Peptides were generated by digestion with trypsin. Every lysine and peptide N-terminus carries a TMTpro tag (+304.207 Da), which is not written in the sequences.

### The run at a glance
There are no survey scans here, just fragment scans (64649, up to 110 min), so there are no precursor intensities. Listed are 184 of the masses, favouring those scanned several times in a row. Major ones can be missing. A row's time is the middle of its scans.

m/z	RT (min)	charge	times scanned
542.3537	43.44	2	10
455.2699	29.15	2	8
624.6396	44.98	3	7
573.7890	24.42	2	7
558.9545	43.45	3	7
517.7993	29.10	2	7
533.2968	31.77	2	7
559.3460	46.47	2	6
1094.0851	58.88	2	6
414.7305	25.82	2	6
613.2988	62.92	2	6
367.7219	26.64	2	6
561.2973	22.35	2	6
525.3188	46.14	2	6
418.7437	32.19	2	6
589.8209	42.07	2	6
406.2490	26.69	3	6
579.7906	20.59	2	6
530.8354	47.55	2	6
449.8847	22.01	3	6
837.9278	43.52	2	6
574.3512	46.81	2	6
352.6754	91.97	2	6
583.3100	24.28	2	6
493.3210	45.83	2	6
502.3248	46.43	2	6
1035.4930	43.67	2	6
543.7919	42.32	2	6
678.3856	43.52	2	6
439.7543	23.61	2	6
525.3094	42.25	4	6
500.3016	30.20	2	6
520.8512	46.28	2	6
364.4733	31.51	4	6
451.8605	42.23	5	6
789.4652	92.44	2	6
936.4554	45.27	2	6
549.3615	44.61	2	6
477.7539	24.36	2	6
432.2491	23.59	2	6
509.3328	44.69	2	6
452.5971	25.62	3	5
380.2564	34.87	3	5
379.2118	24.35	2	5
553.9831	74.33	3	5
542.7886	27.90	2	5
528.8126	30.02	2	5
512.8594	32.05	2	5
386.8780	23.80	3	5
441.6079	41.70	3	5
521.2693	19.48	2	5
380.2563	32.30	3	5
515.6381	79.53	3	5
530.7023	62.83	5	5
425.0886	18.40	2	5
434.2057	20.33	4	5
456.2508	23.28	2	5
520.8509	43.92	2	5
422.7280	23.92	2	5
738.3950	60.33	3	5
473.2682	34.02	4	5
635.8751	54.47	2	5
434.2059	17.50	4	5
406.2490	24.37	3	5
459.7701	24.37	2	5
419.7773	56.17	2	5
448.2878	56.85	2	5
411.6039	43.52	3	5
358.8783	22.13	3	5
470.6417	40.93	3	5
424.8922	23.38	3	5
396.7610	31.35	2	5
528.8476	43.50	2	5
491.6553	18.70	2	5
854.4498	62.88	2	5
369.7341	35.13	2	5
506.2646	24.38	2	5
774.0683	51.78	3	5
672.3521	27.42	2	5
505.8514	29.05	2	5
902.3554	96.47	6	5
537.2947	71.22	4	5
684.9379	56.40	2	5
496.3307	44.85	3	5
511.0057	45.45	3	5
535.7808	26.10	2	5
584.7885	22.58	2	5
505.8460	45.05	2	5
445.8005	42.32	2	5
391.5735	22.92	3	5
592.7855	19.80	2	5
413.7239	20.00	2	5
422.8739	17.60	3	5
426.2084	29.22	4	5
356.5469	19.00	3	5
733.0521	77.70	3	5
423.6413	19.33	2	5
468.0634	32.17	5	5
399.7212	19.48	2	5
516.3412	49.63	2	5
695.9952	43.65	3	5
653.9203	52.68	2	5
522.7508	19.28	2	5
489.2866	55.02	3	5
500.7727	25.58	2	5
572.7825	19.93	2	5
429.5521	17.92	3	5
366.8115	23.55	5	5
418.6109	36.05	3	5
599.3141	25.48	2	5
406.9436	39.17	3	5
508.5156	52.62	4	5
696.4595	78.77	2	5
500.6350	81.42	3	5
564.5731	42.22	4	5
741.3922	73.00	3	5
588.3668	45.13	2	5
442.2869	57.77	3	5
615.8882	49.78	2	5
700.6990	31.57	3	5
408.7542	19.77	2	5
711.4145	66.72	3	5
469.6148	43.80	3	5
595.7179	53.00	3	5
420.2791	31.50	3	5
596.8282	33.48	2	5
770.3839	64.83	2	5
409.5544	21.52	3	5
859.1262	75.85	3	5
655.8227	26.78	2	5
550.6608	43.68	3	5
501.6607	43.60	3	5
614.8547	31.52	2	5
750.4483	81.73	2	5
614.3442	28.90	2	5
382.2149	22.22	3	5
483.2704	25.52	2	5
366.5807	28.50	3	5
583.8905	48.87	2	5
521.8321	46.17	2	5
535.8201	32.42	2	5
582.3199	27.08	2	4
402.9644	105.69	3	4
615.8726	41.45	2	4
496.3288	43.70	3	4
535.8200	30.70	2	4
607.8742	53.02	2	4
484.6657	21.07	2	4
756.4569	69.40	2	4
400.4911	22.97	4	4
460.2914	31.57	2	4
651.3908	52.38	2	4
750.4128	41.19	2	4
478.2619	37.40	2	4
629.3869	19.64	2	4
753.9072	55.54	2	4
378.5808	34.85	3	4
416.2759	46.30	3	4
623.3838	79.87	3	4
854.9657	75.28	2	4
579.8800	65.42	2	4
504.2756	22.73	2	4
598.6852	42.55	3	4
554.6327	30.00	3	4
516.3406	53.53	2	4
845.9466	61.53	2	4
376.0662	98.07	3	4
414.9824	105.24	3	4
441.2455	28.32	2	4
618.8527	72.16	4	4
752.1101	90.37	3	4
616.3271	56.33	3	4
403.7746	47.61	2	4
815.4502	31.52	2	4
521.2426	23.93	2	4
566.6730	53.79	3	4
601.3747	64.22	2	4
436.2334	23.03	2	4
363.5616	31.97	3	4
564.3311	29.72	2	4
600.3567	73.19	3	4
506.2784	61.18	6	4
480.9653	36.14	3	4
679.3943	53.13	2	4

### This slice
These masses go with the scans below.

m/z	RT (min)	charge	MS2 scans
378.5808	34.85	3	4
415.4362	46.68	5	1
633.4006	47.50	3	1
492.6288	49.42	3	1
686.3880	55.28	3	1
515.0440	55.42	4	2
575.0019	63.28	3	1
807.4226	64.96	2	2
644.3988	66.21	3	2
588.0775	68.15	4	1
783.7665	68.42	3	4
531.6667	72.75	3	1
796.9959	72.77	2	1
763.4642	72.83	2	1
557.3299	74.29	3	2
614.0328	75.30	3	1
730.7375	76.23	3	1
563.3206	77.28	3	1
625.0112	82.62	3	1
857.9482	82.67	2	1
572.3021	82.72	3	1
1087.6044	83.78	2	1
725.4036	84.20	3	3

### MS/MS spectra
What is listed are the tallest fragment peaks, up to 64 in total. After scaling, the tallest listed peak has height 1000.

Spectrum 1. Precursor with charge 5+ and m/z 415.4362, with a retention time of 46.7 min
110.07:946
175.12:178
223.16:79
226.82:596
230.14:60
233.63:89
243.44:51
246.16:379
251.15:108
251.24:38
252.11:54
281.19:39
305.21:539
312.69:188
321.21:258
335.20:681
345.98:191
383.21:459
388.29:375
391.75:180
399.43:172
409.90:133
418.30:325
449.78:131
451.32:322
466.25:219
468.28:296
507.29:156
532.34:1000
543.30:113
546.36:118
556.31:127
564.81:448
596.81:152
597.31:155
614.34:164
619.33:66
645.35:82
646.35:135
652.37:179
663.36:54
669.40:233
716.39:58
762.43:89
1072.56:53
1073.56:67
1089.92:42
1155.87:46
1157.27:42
Marked peaks:
Imm-H: 110.07
y1: 175.12
internal HL-CO: 223.16
y2: 246.16
internal HL: 251.15
internal NH: 252.11
whole tag: 305.21
b3++: 335.20
y3: 383.21
b4++: 391.75
b1: 418.30
y4-CH4SO: 466.25
b2: 532.34
b7++: 556.31
y7-CH4SO++: 564.81
y7++: 596.81
y7++ isotope: 597.31
y8-CH4SO++: 614.34
y8++: 646.35
b3-NH3: 652.37
internal DDK: 663.36
b3: 669.40
internal VDDK: 762.43
Proposed peptide: LNHLVDDKM(ox)HAR
Estimated confidence: 99%
Alternatives: none

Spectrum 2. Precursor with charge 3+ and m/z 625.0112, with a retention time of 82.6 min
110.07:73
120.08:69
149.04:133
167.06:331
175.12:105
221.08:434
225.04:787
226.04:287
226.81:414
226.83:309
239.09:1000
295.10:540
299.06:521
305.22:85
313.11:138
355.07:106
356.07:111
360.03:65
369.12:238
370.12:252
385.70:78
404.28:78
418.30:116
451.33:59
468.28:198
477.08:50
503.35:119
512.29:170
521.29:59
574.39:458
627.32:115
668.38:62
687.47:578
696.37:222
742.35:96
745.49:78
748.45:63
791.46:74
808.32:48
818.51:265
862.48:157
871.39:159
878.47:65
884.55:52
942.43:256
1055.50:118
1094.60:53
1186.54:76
Marked peaks:
Imm-H: 110.07
y1: 175.12
whole tag: 305.22
b1: 404.28
b2: 503.35
y4: 512.29
b3: 574.39
y5: 627.32
b4: 687.47
y6: 742.35
b5: 818.51
y7: 871.39
y8: 942.43
y9: 1055.50
y10: 1186.54
Proposed peptide: VVALMLAEDDSIHR
Estimated confidence: 99%
Alternatives: none

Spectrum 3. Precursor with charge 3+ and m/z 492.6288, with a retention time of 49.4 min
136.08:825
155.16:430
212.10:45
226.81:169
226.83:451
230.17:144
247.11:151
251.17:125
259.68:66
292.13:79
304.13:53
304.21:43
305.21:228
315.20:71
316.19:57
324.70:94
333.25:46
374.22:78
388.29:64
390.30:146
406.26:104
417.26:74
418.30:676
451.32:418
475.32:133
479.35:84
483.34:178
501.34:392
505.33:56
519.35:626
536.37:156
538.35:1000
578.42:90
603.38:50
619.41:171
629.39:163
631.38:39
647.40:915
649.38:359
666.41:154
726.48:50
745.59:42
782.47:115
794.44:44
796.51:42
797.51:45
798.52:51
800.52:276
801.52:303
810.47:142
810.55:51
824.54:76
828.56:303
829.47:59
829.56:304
Marked peaks:
Imm-Y: 136.08
internal QY: 292.13
whole tag: 305.21
y3-H2O++: 324.70
a1: 390.30
b1: 418.30
y1: 451.32
b2-H2O: 501.34
b2: 519.35
y2: 538.35
a3: 619.41
b3-H2O: 629.39
b3: 647.40
y3-NH3: 649.38
y3: 666.41
a4: 782.47
b4: 810.47
y4: 829.47
Proposed peptide: LTQYQSK
Estimated confidence: 98%
Alternatives: none

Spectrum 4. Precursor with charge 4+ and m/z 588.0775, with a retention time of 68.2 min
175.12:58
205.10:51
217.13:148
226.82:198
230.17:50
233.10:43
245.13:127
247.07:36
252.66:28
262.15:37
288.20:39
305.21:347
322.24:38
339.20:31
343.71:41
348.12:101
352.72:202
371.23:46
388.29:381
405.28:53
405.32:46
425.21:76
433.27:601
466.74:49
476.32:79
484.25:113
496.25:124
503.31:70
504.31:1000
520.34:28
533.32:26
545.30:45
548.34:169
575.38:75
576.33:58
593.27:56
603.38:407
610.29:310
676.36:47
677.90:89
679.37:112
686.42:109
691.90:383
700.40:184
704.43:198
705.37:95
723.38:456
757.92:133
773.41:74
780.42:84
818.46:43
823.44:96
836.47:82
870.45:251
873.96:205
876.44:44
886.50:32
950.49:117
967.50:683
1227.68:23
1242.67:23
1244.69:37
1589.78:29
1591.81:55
Marked peaks:
y1: 175.12
internal TM-CO: 205.10
internal PF-CO: 217.13
internal TM: 233.10
internal PF: 245.13
internal MD: 247.07
y2: 262.15
whole tag: 305.21
internal TMD: 348.12
a1: 405.28
y3: 425.21
b1: 433.27
a2: 476.32
y8++: 484.25
y4: 496.25
b2: 504.31
internal DK-CO: 520.34
internal DK: 548.34
a3: 575.38
y5-NH3: 593.27
b3: 603.38
y5: 610.29
internal MDK: 679.37
b4-H2O: 686.42
b7++: 691.90
y9++: 700.40
b4: 704.43
y6-H2O: 705.37
y6: 723.38
y10++: 757.92
internal TMDK: 780.42
y11++: 823.44
y7: 870.45
y12++: 873.96
b6: 950.49
y8: 967.50
Proposed peptide: QAVTMDKPFLNAYSR
Estimated confidence: 99%
Alternatives: none
Likely co-fragmented peptide: QQDEALDLLQER (3+, m/z 587.98): y4 545.30, b3 676.36, y6 773.41, b5 876.44, y7 886.50

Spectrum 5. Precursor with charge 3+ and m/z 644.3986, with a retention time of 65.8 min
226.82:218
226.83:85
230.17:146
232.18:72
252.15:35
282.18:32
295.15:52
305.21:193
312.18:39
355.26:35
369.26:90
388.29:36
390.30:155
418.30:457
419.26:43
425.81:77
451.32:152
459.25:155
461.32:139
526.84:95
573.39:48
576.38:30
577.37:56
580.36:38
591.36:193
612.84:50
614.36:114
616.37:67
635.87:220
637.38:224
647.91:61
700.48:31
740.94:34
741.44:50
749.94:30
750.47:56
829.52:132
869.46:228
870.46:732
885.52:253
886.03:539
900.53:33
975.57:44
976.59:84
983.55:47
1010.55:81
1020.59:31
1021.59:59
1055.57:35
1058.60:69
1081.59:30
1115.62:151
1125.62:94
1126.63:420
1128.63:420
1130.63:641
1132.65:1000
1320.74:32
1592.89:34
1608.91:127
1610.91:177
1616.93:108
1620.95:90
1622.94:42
Marked peaks:
whole tag: 305.21
b1++: 369.26
b2++: 425.81
y1: 451.32
b3++: 461.32
b4++: 526.84
y2: 580.36
b5++: 591.36
y3: 637.38
b6++: 647.91
b8++: 740.94
b8++ isotope: 741.44
y4: 750.47
y6: 1010.55
y7: 1081.59
Proposed peptide: KLAMELGEK
Estimated confidence: 90%
Alternatives: none

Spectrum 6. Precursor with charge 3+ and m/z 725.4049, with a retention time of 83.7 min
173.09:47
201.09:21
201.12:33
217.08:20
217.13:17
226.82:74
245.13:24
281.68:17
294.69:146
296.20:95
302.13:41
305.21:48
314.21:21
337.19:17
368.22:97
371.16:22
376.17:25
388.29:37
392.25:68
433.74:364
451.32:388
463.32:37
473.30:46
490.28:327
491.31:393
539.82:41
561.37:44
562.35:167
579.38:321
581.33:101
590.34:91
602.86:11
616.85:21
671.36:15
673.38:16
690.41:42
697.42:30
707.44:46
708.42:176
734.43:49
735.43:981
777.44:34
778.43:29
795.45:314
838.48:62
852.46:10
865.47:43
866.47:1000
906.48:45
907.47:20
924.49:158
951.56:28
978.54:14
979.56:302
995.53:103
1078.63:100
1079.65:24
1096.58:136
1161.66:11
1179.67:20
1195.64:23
Marked peaks:
internal TA: 173.09
internal AE: 201.09
internal VT: 201.12
internal ES: 217.08
internal PF-CO: 217.13
internal PF: 245.13
y2-NH3++: 281.68
internal LVT-H2O: 296.20
internal TAE: 302.13
whole tag: 305.21
internal LVT: 314.21
internal PFM: 376.17
b1: 392.25
y1: 451.32
a2: 463.32
b2-H2O: 473.30
b2: 491.31
y2-H2O: 561.37
y2-NH3: 562.35
y2: 579.38
y3-H2O: 690.41
a4: 707.44
y3: 708.42
b4: 735.43
y4-H2O: 777.44
y4-NH3: 778.43
y4: 795.45
a5: 838.48
b5: 866.47
y5-H2O: 906.48
y5-NH3: 907.47
y5: 924.49
a6: 951.56
b6: 979.56
y6: 995.53
b7: 1078.63
y7: 1096.58
b8-H2O: 1161.66
b8: 1179.67
y8: 1195.64
Proposed peptide: SVPFMLVTAESEQK
Estimated confidence: 99%
Alternatives: none

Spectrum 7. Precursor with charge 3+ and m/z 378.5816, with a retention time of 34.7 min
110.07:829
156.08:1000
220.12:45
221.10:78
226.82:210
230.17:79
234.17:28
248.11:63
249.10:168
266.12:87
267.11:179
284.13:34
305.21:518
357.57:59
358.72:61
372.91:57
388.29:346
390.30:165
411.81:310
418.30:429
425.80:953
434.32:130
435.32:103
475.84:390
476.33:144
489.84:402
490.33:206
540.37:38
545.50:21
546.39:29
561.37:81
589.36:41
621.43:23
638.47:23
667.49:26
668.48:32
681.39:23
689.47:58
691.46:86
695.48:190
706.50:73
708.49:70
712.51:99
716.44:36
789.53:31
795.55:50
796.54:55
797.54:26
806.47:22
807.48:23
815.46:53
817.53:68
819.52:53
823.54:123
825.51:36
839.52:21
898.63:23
Marked peaks: -
Proposed peptide: none found

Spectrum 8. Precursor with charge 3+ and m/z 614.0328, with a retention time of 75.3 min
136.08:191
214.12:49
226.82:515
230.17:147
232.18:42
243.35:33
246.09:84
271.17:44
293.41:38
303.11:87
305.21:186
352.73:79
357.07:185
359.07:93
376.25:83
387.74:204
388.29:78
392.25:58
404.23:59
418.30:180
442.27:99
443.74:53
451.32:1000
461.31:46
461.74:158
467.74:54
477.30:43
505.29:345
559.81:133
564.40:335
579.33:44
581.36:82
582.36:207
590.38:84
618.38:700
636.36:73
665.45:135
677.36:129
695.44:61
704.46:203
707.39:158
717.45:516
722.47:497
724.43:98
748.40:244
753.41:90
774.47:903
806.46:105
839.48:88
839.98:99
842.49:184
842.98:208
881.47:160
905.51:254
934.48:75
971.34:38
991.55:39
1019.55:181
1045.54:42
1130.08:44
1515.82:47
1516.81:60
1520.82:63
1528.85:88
Marked peaks:
internal NV: 214.12
internal MN: 246.09
internal GMN: 303.11
whole tag: 305.21
y4-H2O++: 352.73
b1: 376.25
y1: 451.32
a2: 477.30
b2: 505.29
y2: 564.40
a3: 590.38
b3: 618.38
y3: 665.45
y4-H2O: 704.46
b4: 717.45
y4: 722.47
b5: 774.47
b6: 905.51
a7: 991.55
b7: 1019.55
Proposed peptide: AQ(deam)IVGMNVGTLK
Estimated confidence: 99%
Alternatives: none

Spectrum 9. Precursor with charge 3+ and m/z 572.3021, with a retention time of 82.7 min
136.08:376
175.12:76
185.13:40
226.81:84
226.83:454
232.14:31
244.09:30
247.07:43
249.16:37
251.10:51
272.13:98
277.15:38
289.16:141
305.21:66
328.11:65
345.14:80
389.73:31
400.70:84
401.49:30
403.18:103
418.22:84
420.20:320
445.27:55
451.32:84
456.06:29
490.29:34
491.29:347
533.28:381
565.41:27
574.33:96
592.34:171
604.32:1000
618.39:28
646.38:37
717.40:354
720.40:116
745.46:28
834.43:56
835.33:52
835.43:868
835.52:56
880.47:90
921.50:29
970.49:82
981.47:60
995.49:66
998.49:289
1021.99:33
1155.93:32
Marked peaks:
Imm-Y: 136.08
y1: 175.12
internal IA: 185.13
y2: 232.14
internal QD: 244.09
internal YI-CO: 249.16
y3-NH3: 272.13
internal YI: 277.15
y3: 289.16
whole tag: 305.21
internal TQD: 345.14
y4-NH3: 403.18
y4: 420.20
b1: 491.29
y5: 533.28
b2-H2O: 574.33
b2: 592.34
y6: 604.32
y7: 717.40
b3: 720.40
b4: 835.43
y8: 880.47
a5: 970.49
b5-NH3: 981.47
y9: 995.49
b5: 998.49
Proposed peptide: WTQDYIAIMGGR
Estimated confidence: 99%
Alternatives: none

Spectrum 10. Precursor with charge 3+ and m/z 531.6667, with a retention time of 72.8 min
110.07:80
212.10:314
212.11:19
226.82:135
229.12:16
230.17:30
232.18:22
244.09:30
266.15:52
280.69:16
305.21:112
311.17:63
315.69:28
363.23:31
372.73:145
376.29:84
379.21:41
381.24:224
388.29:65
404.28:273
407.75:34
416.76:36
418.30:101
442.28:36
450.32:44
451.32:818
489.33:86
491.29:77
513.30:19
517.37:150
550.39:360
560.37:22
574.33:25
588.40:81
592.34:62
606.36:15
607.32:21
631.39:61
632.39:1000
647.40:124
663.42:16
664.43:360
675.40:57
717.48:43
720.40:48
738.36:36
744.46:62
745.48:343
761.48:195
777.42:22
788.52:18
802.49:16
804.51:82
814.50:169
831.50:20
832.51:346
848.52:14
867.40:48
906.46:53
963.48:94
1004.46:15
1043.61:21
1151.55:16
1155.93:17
Marked peaks:
internal PN: 212.10
internal LD: 229.12
whole tag: 305.21
internal PNV: 311.17
y4-NH3++: 372.73
a1: 376.29
y4++: 381.24
b1: 404.28
y1: 451.32
b2: 517.37
y2: 550.39
b3: 632.39
y3-NH3: 647.40
y3: 664.43
a4: 717.48
y4-NH3: 744.46
b4: 745.48
y4: 761.48
a5: 804.51
b5-H2O: 814.50
b5: 832.51
y5: 848.52
b7: 1043.61
Proposed peptide: VLDLSPNVK
Estimated confidence: 99%
Alternatives: none

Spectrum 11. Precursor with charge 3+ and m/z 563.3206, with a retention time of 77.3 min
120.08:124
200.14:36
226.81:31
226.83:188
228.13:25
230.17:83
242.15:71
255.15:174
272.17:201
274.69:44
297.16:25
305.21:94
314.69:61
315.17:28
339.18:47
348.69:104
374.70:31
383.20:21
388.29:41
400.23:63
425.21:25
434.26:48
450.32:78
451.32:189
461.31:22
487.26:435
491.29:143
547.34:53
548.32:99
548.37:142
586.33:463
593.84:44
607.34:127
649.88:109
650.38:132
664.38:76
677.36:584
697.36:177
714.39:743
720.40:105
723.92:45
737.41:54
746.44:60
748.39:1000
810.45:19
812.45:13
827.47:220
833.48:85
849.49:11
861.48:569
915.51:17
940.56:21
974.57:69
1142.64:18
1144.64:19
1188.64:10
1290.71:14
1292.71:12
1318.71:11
Marked peaks:
internal QV-CO: 200.14
internal QV: 228.13
internal IQ: 242.15
y2-NH3: 255.15
y2: 272.17
internal QVS-H2O: 297.16
whole tag: 305.21
internal QVS: 315.17
y6-H2O++: 348.69
y3-NH3: 383.20
y3: 400.23
y4: 487.26
b1: 491.29
b2: 548.32
y5: 586.33
b3: 677.36
y6-NH3: 697.36
y6: 714.39
a4: 720.40
b4: 748.39
y7-NH3: 810.45
y7: 827.47
a5: 833.48
b5: 861.48
y8: 940.56
b6: 974.57
Proposed peptide: WGEALIQVSQPR
Estimated confidence: 99%
Alternatives: none

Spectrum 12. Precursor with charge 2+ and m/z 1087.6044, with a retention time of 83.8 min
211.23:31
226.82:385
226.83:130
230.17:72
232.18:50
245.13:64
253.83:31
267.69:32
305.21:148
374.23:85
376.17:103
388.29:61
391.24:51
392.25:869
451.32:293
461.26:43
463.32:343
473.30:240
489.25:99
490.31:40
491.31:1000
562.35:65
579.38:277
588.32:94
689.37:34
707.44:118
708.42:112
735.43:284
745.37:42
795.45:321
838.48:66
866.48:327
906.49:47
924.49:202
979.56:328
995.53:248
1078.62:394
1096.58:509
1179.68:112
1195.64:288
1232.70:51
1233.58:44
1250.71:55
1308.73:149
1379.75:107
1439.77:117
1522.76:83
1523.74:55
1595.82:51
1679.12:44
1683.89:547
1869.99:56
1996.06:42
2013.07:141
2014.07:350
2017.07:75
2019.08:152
Same neutral mass as scan 6, at another charge and at about the same time. Recurring here: scan 6's y1, y2, y3, y4, y5, y6, y7 and y8.
Marked peaks:
internal PF: 245.13
whole tag: 305.21
internal PFM: 376.17
b1: 392.25
y1: 451.32
a2: 463.32
b2-H2O: 473.30
internal PFML: 489.25
b2: 491.31
y2-NH3: 562.35
y2: 579.38
internal PFMLV: 588.32
a4: 707.44
y3: 708.42
b4: 735.43
y4: 795.45
a5: 838.48
b5: 866.48
y5-H2O: 906.49
y5: 924.49
b6: 979.56
y6: 995.53
b7: 1078.62
y7: 1096.58
b8: 1179.68
y8: 1195.64
b9-H2O: 1232.70
b9: 1250.71
y9: 1308.73
b10: 1379.75
y10: 1439.77
b12: 1595.82
y12: 1683.89
Proposed peptide: SVPFMLVTAESEQK
Estimated confidence: 99%
Alternatives: none

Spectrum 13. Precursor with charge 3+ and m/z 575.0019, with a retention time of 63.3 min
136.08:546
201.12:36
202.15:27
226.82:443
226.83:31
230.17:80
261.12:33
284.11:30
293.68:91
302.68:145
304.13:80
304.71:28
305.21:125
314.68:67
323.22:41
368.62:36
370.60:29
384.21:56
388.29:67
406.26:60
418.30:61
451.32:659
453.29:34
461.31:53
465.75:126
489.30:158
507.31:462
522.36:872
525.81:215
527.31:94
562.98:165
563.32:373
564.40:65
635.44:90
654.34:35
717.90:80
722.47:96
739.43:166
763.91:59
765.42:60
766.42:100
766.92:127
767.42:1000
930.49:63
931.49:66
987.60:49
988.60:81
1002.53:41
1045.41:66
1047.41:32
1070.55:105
Marked peaks:
Imm-Y: 136.08
internal SL: 201.12
internal PY: 261.12
whole tag: 305.21
b1: 406.26
y1: 451.32
b2-H2O: 489.30
b2: 507.31
y2: 522.36
y3: 635.44
y4: 722.47
a4: 739.43
b4: 767.42
b5: 930.49
b5 isotope: 931.49
b7-H2O: 1070.55
Proposed peptide: TTPYYASLAK
Estimated confidence: 99%
Alternatives: none

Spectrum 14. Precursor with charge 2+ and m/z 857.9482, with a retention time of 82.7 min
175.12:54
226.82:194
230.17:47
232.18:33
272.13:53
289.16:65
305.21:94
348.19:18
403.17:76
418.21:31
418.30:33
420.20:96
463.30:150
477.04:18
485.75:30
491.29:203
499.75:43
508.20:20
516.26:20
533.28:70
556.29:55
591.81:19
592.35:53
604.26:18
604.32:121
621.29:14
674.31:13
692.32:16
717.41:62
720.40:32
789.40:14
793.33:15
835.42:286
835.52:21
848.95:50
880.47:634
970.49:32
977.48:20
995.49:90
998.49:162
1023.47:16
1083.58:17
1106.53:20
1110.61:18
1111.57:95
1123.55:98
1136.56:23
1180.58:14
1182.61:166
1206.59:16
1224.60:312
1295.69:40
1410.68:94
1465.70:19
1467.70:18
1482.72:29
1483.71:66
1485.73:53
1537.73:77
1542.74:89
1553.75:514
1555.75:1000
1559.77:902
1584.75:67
Same neutral mass as scan 9, at another charge and at about the same time. Recurring here: scan 9's y1, y3, y4, y5, y6, y7, y8 and y9.
Marked peaks:
y1: 175.12
y3-NH3: 272.13
y3: 289.16
whole tag: 305.21
internal YIA: 348.19
y4-NH3: 403.17
y4: 420.20
a1: 463.30
b1: 491.29
internal TQDY: 508.20
y5-NH3: 516.26
y5: 533.28
y6: 604.32
y7: 717.41
b3: 720.40
b4: 835.42
parent-H2O++: 848.95
y8: 880.47
a5: 970.49
y9-H2O: 977.48
y9: 995.49
b5: 998.49
a6: 1083.58
y10-NH3: 1106.53
b6: 1111.57
y10: 1123.55
b7: 1182.61
y11-H2O: 1206.59
y11: 1224.60
b8: 1295.69
Proposed peptide: WTQDYIAIMGGR
Estimated confidence: 99%
Alternatives: none

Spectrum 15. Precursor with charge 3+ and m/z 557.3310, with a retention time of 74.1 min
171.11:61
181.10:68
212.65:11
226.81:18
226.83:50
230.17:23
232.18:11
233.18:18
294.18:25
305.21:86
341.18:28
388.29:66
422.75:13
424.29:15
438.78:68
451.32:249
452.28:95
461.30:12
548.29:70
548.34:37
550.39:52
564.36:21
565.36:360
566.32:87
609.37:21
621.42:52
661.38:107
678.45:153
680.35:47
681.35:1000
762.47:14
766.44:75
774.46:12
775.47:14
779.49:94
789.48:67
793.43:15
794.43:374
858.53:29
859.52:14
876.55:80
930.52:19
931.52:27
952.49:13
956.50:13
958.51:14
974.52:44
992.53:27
Marked peaks:
whole tag: 305.21
a1: 424.29
y5++: 438.78
y1: 451.32
b1: 452.28
y2-NH3: 548.34
y2: 565.36
b2: 566.32
y3: 678.45
b3: 681.35
y4-NH3: 762.47
a4: 766.44
y4: 779.49
b4: 794.43
y5-H2O: 858.53
y5-NH3: 859.52
y5: 876.55
b6-H2O: 974.52
b6: 992.53
Proposed peptide: FNDLPTLNK
Estimated confidence: 99%
Alternatives: none

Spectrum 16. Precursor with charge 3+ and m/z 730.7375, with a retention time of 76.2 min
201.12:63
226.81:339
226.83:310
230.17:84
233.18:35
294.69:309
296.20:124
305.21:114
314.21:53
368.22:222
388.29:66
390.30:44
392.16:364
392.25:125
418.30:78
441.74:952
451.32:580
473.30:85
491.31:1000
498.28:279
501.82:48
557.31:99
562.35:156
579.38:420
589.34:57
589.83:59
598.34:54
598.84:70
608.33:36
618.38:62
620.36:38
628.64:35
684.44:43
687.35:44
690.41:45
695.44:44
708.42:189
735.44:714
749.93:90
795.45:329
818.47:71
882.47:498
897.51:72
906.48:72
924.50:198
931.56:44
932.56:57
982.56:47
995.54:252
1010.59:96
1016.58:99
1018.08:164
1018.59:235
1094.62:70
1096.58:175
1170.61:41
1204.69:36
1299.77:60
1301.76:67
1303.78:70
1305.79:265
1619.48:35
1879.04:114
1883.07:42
Relative to scan 12, the neutral mass is about 16.00 Da heavier. The peaks in common include that scan's b2, b4, y1, y2, y3, y4, y5 and y7. Shifted by that mass: scan 12's b5 to 882.47, b6 to 995.54, b7 to 1094.62.
Marked peaks:
internal VT: 201.12
internal LVT-H2O: 296.20
whole tag: 305.21
internal LVT: 314.21
internal PFM(ox): 392.16
b1: 392.25
y1: 451.32
b2-H2O: 473.30
b2: 491.31
y2-NH3: 562.35
y2: 579.38
y3-H2O: 690.41
y3: 708.42
b4: 735.44
y4: 795.45
b5-CH4SO: 818.47
b5: 882.47
y5-H2O: 906.48
y5: 924.50
b6-CH4SO: 931.56
b6: 995.54
b7: 1094.62
y7: 1096.58
Proposed peptide: SVPFM(ox)LVTAESEQK
Estimated confidence: 99%
Alternatives: none

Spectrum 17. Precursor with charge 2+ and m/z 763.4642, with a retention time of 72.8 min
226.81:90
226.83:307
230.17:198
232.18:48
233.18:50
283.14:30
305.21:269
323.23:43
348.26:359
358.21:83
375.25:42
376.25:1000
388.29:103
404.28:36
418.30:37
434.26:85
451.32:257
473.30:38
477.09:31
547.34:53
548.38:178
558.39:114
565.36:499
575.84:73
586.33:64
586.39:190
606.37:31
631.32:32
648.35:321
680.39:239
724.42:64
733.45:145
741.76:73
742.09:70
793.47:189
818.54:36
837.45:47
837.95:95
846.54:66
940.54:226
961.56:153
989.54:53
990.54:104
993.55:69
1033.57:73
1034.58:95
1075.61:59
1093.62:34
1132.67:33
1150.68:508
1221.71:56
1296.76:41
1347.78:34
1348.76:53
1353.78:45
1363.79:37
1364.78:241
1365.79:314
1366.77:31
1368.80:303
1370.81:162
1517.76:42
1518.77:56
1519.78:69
Marked peaks:
whole tag: 305.21
a1: 348.26
internal PIF: 358.21
b1: 376.25
y1: 451.32
b2: 473.30
a3: 558.39
y2: 565.36
y7++: 575.84
internal PIFLD: 586.33
b3: 586.39
y3: 680.39
b4: 733.45
y4: 793.47
b5: 846.54
y5: 940.54
b6: 961.56
b7: 1075.61
y7-H2O: 1132.67
y7: 1150.68
Proposed peptide: APIFLDNK
Estimated confidence: 99%
Alternatives: none

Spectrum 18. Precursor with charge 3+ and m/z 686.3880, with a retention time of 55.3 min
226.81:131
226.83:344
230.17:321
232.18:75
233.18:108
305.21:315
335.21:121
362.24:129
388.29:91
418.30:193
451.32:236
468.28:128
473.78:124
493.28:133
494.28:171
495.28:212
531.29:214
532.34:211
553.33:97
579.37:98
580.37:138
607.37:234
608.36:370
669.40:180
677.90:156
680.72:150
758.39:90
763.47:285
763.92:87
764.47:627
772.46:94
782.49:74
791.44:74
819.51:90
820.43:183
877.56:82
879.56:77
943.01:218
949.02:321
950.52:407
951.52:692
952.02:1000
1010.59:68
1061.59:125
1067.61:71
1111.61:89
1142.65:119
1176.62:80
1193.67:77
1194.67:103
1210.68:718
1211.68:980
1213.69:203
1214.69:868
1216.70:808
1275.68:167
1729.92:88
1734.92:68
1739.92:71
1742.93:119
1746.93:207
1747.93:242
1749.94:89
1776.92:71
Compared with scan 1, the neutral mass is about 16.00 Da lighter. Shared peaks include that scan's b1, b2, b3 and b3++.
Marked peaks:
whole tag: 305.21
b3++: 335.21
b1: 418.30
y5++: 473.78
y6++: 531.29
b2: 532.34
b3: 669.40
parent-NH3+++: 680.72
b4-H2O: 764.47
b8++: 772.46
b4: 782.49
y11++: 820.43
y6: 1061.59
b7: 1111.61
y7: 1176.62
y8: 1275.68
Proposed peptide: LNHLVDDKMHAR
Estimated confidence: 99%
Alternatives: none

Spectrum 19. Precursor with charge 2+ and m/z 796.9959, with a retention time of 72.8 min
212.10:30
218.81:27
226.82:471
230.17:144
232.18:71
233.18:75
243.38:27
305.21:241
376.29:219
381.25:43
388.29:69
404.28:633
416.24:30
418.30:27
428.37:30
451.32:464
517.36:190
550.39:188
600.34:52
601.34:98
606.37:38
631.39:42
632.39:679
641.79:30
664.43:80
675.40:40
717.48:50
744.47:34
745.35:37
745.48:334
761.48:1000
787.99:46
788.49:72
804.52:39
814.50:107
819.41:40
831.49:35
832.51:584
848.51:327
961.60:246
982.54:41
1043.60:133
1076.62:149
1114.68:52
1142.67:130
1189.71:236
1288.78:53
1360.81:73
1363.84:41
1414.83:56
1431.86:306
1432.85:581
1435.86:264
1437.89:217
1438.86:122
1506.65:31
Same neutral mass as scan 10, in a different charge state and at about the same time. Recurring here: that scan's b5, b7, y1, y2, y3, y4, y4++ and y5.
Marked peaks:
internal PN: 212.10
whole tag: 305.21
a1: 376.29
y4++: 381.25
b1: 404.28
y1: 451.32
b2: 517.36
y2: 550.39
b3: 632.39
y3: 664.43
a4: 717.48
b4: 745.48
y4: 761.48
parent-H2O++: 787.99
parent-NH3++: 788.49
a5: 804.52
b5-H2O: 814.50
y5-NH3: 831.49
b5: 832.51
y5: 848.51
y6: 961.60
b7: 1043.60
y7: 1076.62
b8: 1142.67
y8: 1189.71
Proposed peptide: VLDLSPNVK
Estimated confidence: 99%
Alternatives: none

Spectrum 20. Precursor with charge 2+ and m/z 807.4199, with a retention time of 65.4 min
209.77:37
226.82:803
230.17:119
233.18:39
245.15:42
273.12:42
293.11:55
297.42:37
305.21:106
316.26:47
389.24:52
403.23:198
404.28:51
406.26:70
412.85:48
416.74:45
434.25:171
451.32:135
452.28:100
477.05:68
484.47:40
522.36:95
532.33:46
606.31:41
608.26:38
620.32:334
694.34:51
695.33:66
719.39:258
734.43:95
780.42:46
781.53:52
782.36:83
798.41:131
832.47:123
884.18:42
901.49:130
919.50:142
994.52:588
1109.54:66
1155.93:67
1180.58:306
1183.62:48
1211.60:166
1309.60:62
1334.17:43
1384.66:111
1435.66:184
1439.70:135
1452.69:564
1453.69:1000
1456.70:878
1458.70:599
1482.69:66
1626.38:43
Marked peaks:
y2-NH3: 273.12
whole tag: 305.21
y3: 403.23
a1: 406.26
b1: 434.25
b3: 620.32
y5: 695.33
b4: 719.39
y6: 782.36
parent-H2O++: 798.41
b5: 832.47
b6-H2O: 901.49
b6: 919.50
y8: 994.52
y9: 1109.54
y10: 1180.58
a8: 1183.62
b8: 1211.60
Proposed peptide: EADVLSYEIDR
Estimated confidence: 99%
Alternatives: none

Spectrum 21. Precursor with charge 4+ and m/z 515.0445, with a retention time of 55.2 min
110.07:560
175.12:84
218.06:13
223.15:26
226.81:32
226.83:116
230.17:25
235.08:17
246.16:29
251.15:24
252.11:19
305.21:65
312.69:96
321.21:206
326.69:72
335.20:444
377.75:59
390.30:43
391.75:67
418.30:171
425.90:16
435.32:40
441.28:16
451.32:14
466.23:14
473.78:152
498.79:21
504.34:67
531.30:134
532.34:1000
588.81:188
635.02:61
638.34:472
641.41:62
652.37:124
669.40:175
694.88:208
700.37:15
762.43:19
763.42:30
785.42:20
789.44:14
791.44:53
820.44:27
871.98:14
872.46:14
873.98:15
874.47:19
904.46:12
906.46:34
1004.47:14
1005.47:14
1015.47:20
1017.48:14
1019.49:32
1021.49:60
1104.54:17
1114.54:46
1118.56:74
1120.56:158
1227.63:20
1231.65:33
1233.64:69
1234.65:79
The same neutral mass as scan 18, in a different charge state and at about the same time. The peaks in common include scan 18's b1, b2, b3, b3++, y5++, y6++ and y11++.
Marked peaks:
Imm-H: 110.07
y1: 175.12
internal HL-CO: 223.15
y2: 246.16
internal HL: 251.15
internal NH: 252.11
whole tag: 305.21
b3-NH3++: 326.69
b3++: 335.20
a1: 390.30
b4++: 391.75
b1: 418.30
y8+++: 425.90
b5++: 441.28
y5++: 473.78
b6++: 498.79
a2: 504.34
y6++: 531.30
b2: 532.34
y7++: 588.81
y8++: 638.34
a3: 641.41
b3-NH3: 652.37
b3: 669.40
y9++: 694.88
internal VDDK: 762.43
y10++: 763.42
y11++: 820.44
Proposed peptide: LNHLVDDKMHAR
Estimated confidence: 99%
Alternatives: none

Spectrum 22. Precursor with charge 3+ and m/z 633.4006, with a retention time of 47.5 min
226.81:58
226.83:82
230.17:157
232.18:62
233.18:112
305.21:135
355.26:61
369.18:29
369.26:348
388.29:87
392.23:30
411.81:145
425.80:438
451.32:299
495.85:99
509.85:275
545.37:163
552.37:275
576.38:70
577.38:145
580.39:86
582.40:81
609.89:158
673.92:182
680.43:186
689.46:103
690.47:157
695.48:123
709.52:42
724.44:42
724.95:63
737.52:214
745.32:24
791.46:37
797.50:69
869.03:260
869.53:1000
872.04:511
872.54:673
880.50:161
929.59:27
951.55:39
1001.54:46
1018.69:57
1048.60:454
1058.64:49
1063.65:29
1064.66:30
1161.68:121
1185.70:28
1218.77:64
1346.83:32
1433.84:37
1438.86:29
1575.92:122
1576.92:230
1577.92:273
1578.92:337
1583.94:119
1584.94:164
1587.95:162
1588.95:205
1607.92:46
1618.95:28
Marked peaks:
whole tag: 305.21
internal PAAE: 369.18
b1++: 369.26
b2++: 425.80
y1: 451.32
b4++: 509.85
b5++: 545.37
y2: 552.37
b6++: 609.89
b7++: 673.92
y3: 680.43
a1: 709.52
b8++: 724.44
b8++ isotope: 724.95
b1: 737.52
y4-H2O: 791.46
y5: 880.50
y6: 951.55
b4: 1018.69
y7: 1048.60
y8: 1161.68
b6: 1218.77
b7: 1346.83
Proposed peptide: KLPAAEQTK
Estimated confidence: 99%
Alternatives: none

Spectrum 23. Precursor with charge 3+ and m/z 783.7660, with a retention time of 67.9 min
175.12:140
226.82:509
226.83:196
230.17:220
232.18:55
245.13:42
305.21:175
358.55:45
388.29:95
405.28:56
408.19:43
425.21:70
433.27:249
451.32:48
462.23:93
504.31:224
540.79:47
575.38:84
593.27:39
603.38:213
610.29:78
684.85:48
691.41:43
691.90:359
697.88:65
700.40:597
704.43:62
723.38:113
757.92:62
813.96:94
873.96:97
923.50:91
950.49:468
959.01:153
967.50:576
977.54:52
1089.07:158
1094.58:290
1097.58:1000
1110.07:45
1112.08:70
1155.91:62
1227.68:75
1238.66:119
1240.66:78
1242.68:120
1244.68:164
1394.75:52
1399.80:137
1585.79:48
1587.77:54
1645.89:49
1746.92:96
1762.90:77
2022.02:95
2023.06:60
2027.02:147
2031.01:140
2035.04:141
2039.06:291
Same neutral mass as scan 4, at another charge and at about the same time. The peaks in common include that scan's y1, y3, y5, y6, y8, y9++, y10++ and y12++.
Marked peaks:
y1: 175.12
y2-NH3: 245.13
whole tag: 305.21
a1: 405.28
y3-NH3: 408.19
y3: 425.21
b1: 433.27
internal LNAY: 462.23
b2: 504.31
a3: 575.38
y5-NH3: 593.27
b3: 603.38
y5: 610.29
b7++: 691.90
y9++: 700.40
b4: 704.43
y6: 723.38
y10++: 757.92
b9++: 813.96
y12++: 873.96
y13++: 923.50
b6: 950.49
y14++: 959.01
y8: 967.50
y9: 1399.80
y12: 1746.92
Proposed peptide: QAVTMDKPFLNAYSR
Estimated confidence: 99%
Alternatives: none

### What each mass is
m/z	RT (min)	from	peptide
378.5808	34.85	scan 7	unlabelled
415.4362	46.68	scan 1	LNHLVDDKM(ox)HAR
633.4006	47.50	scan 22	KLPAAEQTK
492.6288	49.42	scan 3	LTQYQSK
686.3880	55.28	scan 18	LNHLVDDKMHAR
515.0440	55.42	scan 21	LNHLVDDKMHAR
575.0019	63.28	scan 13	TTPYYASLAK
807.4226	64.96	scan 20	EADVLSYEIDR
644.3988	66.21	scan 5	KLAMELGEK
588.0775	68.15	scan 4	QAVTMDKPFLNAYSR
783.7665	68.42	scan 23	QAVTMDKPFLNAYSR
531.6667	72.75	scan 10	VLDLSPNVK
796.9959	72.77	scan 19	VLDLSPNVK
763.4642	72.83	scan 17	APIFLDNK
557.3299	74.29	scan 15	FNDLPTLNK
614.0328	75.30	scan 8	AQ(deam)IVGMNVGTLK
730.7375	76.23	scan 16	SVPFM(ox)LVTAESEQK
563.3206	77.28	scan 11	WGEALIQVSQPR
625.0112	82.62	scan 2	VVALMLAEDDSIHR
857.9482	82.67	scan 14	WTQDYIAIMGGR
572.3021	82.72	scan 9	WTQDYIAIMGGR
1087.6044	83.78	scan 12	SVPFMLVTAESEQK
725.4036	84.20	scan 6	SVPFMLVTAESEQK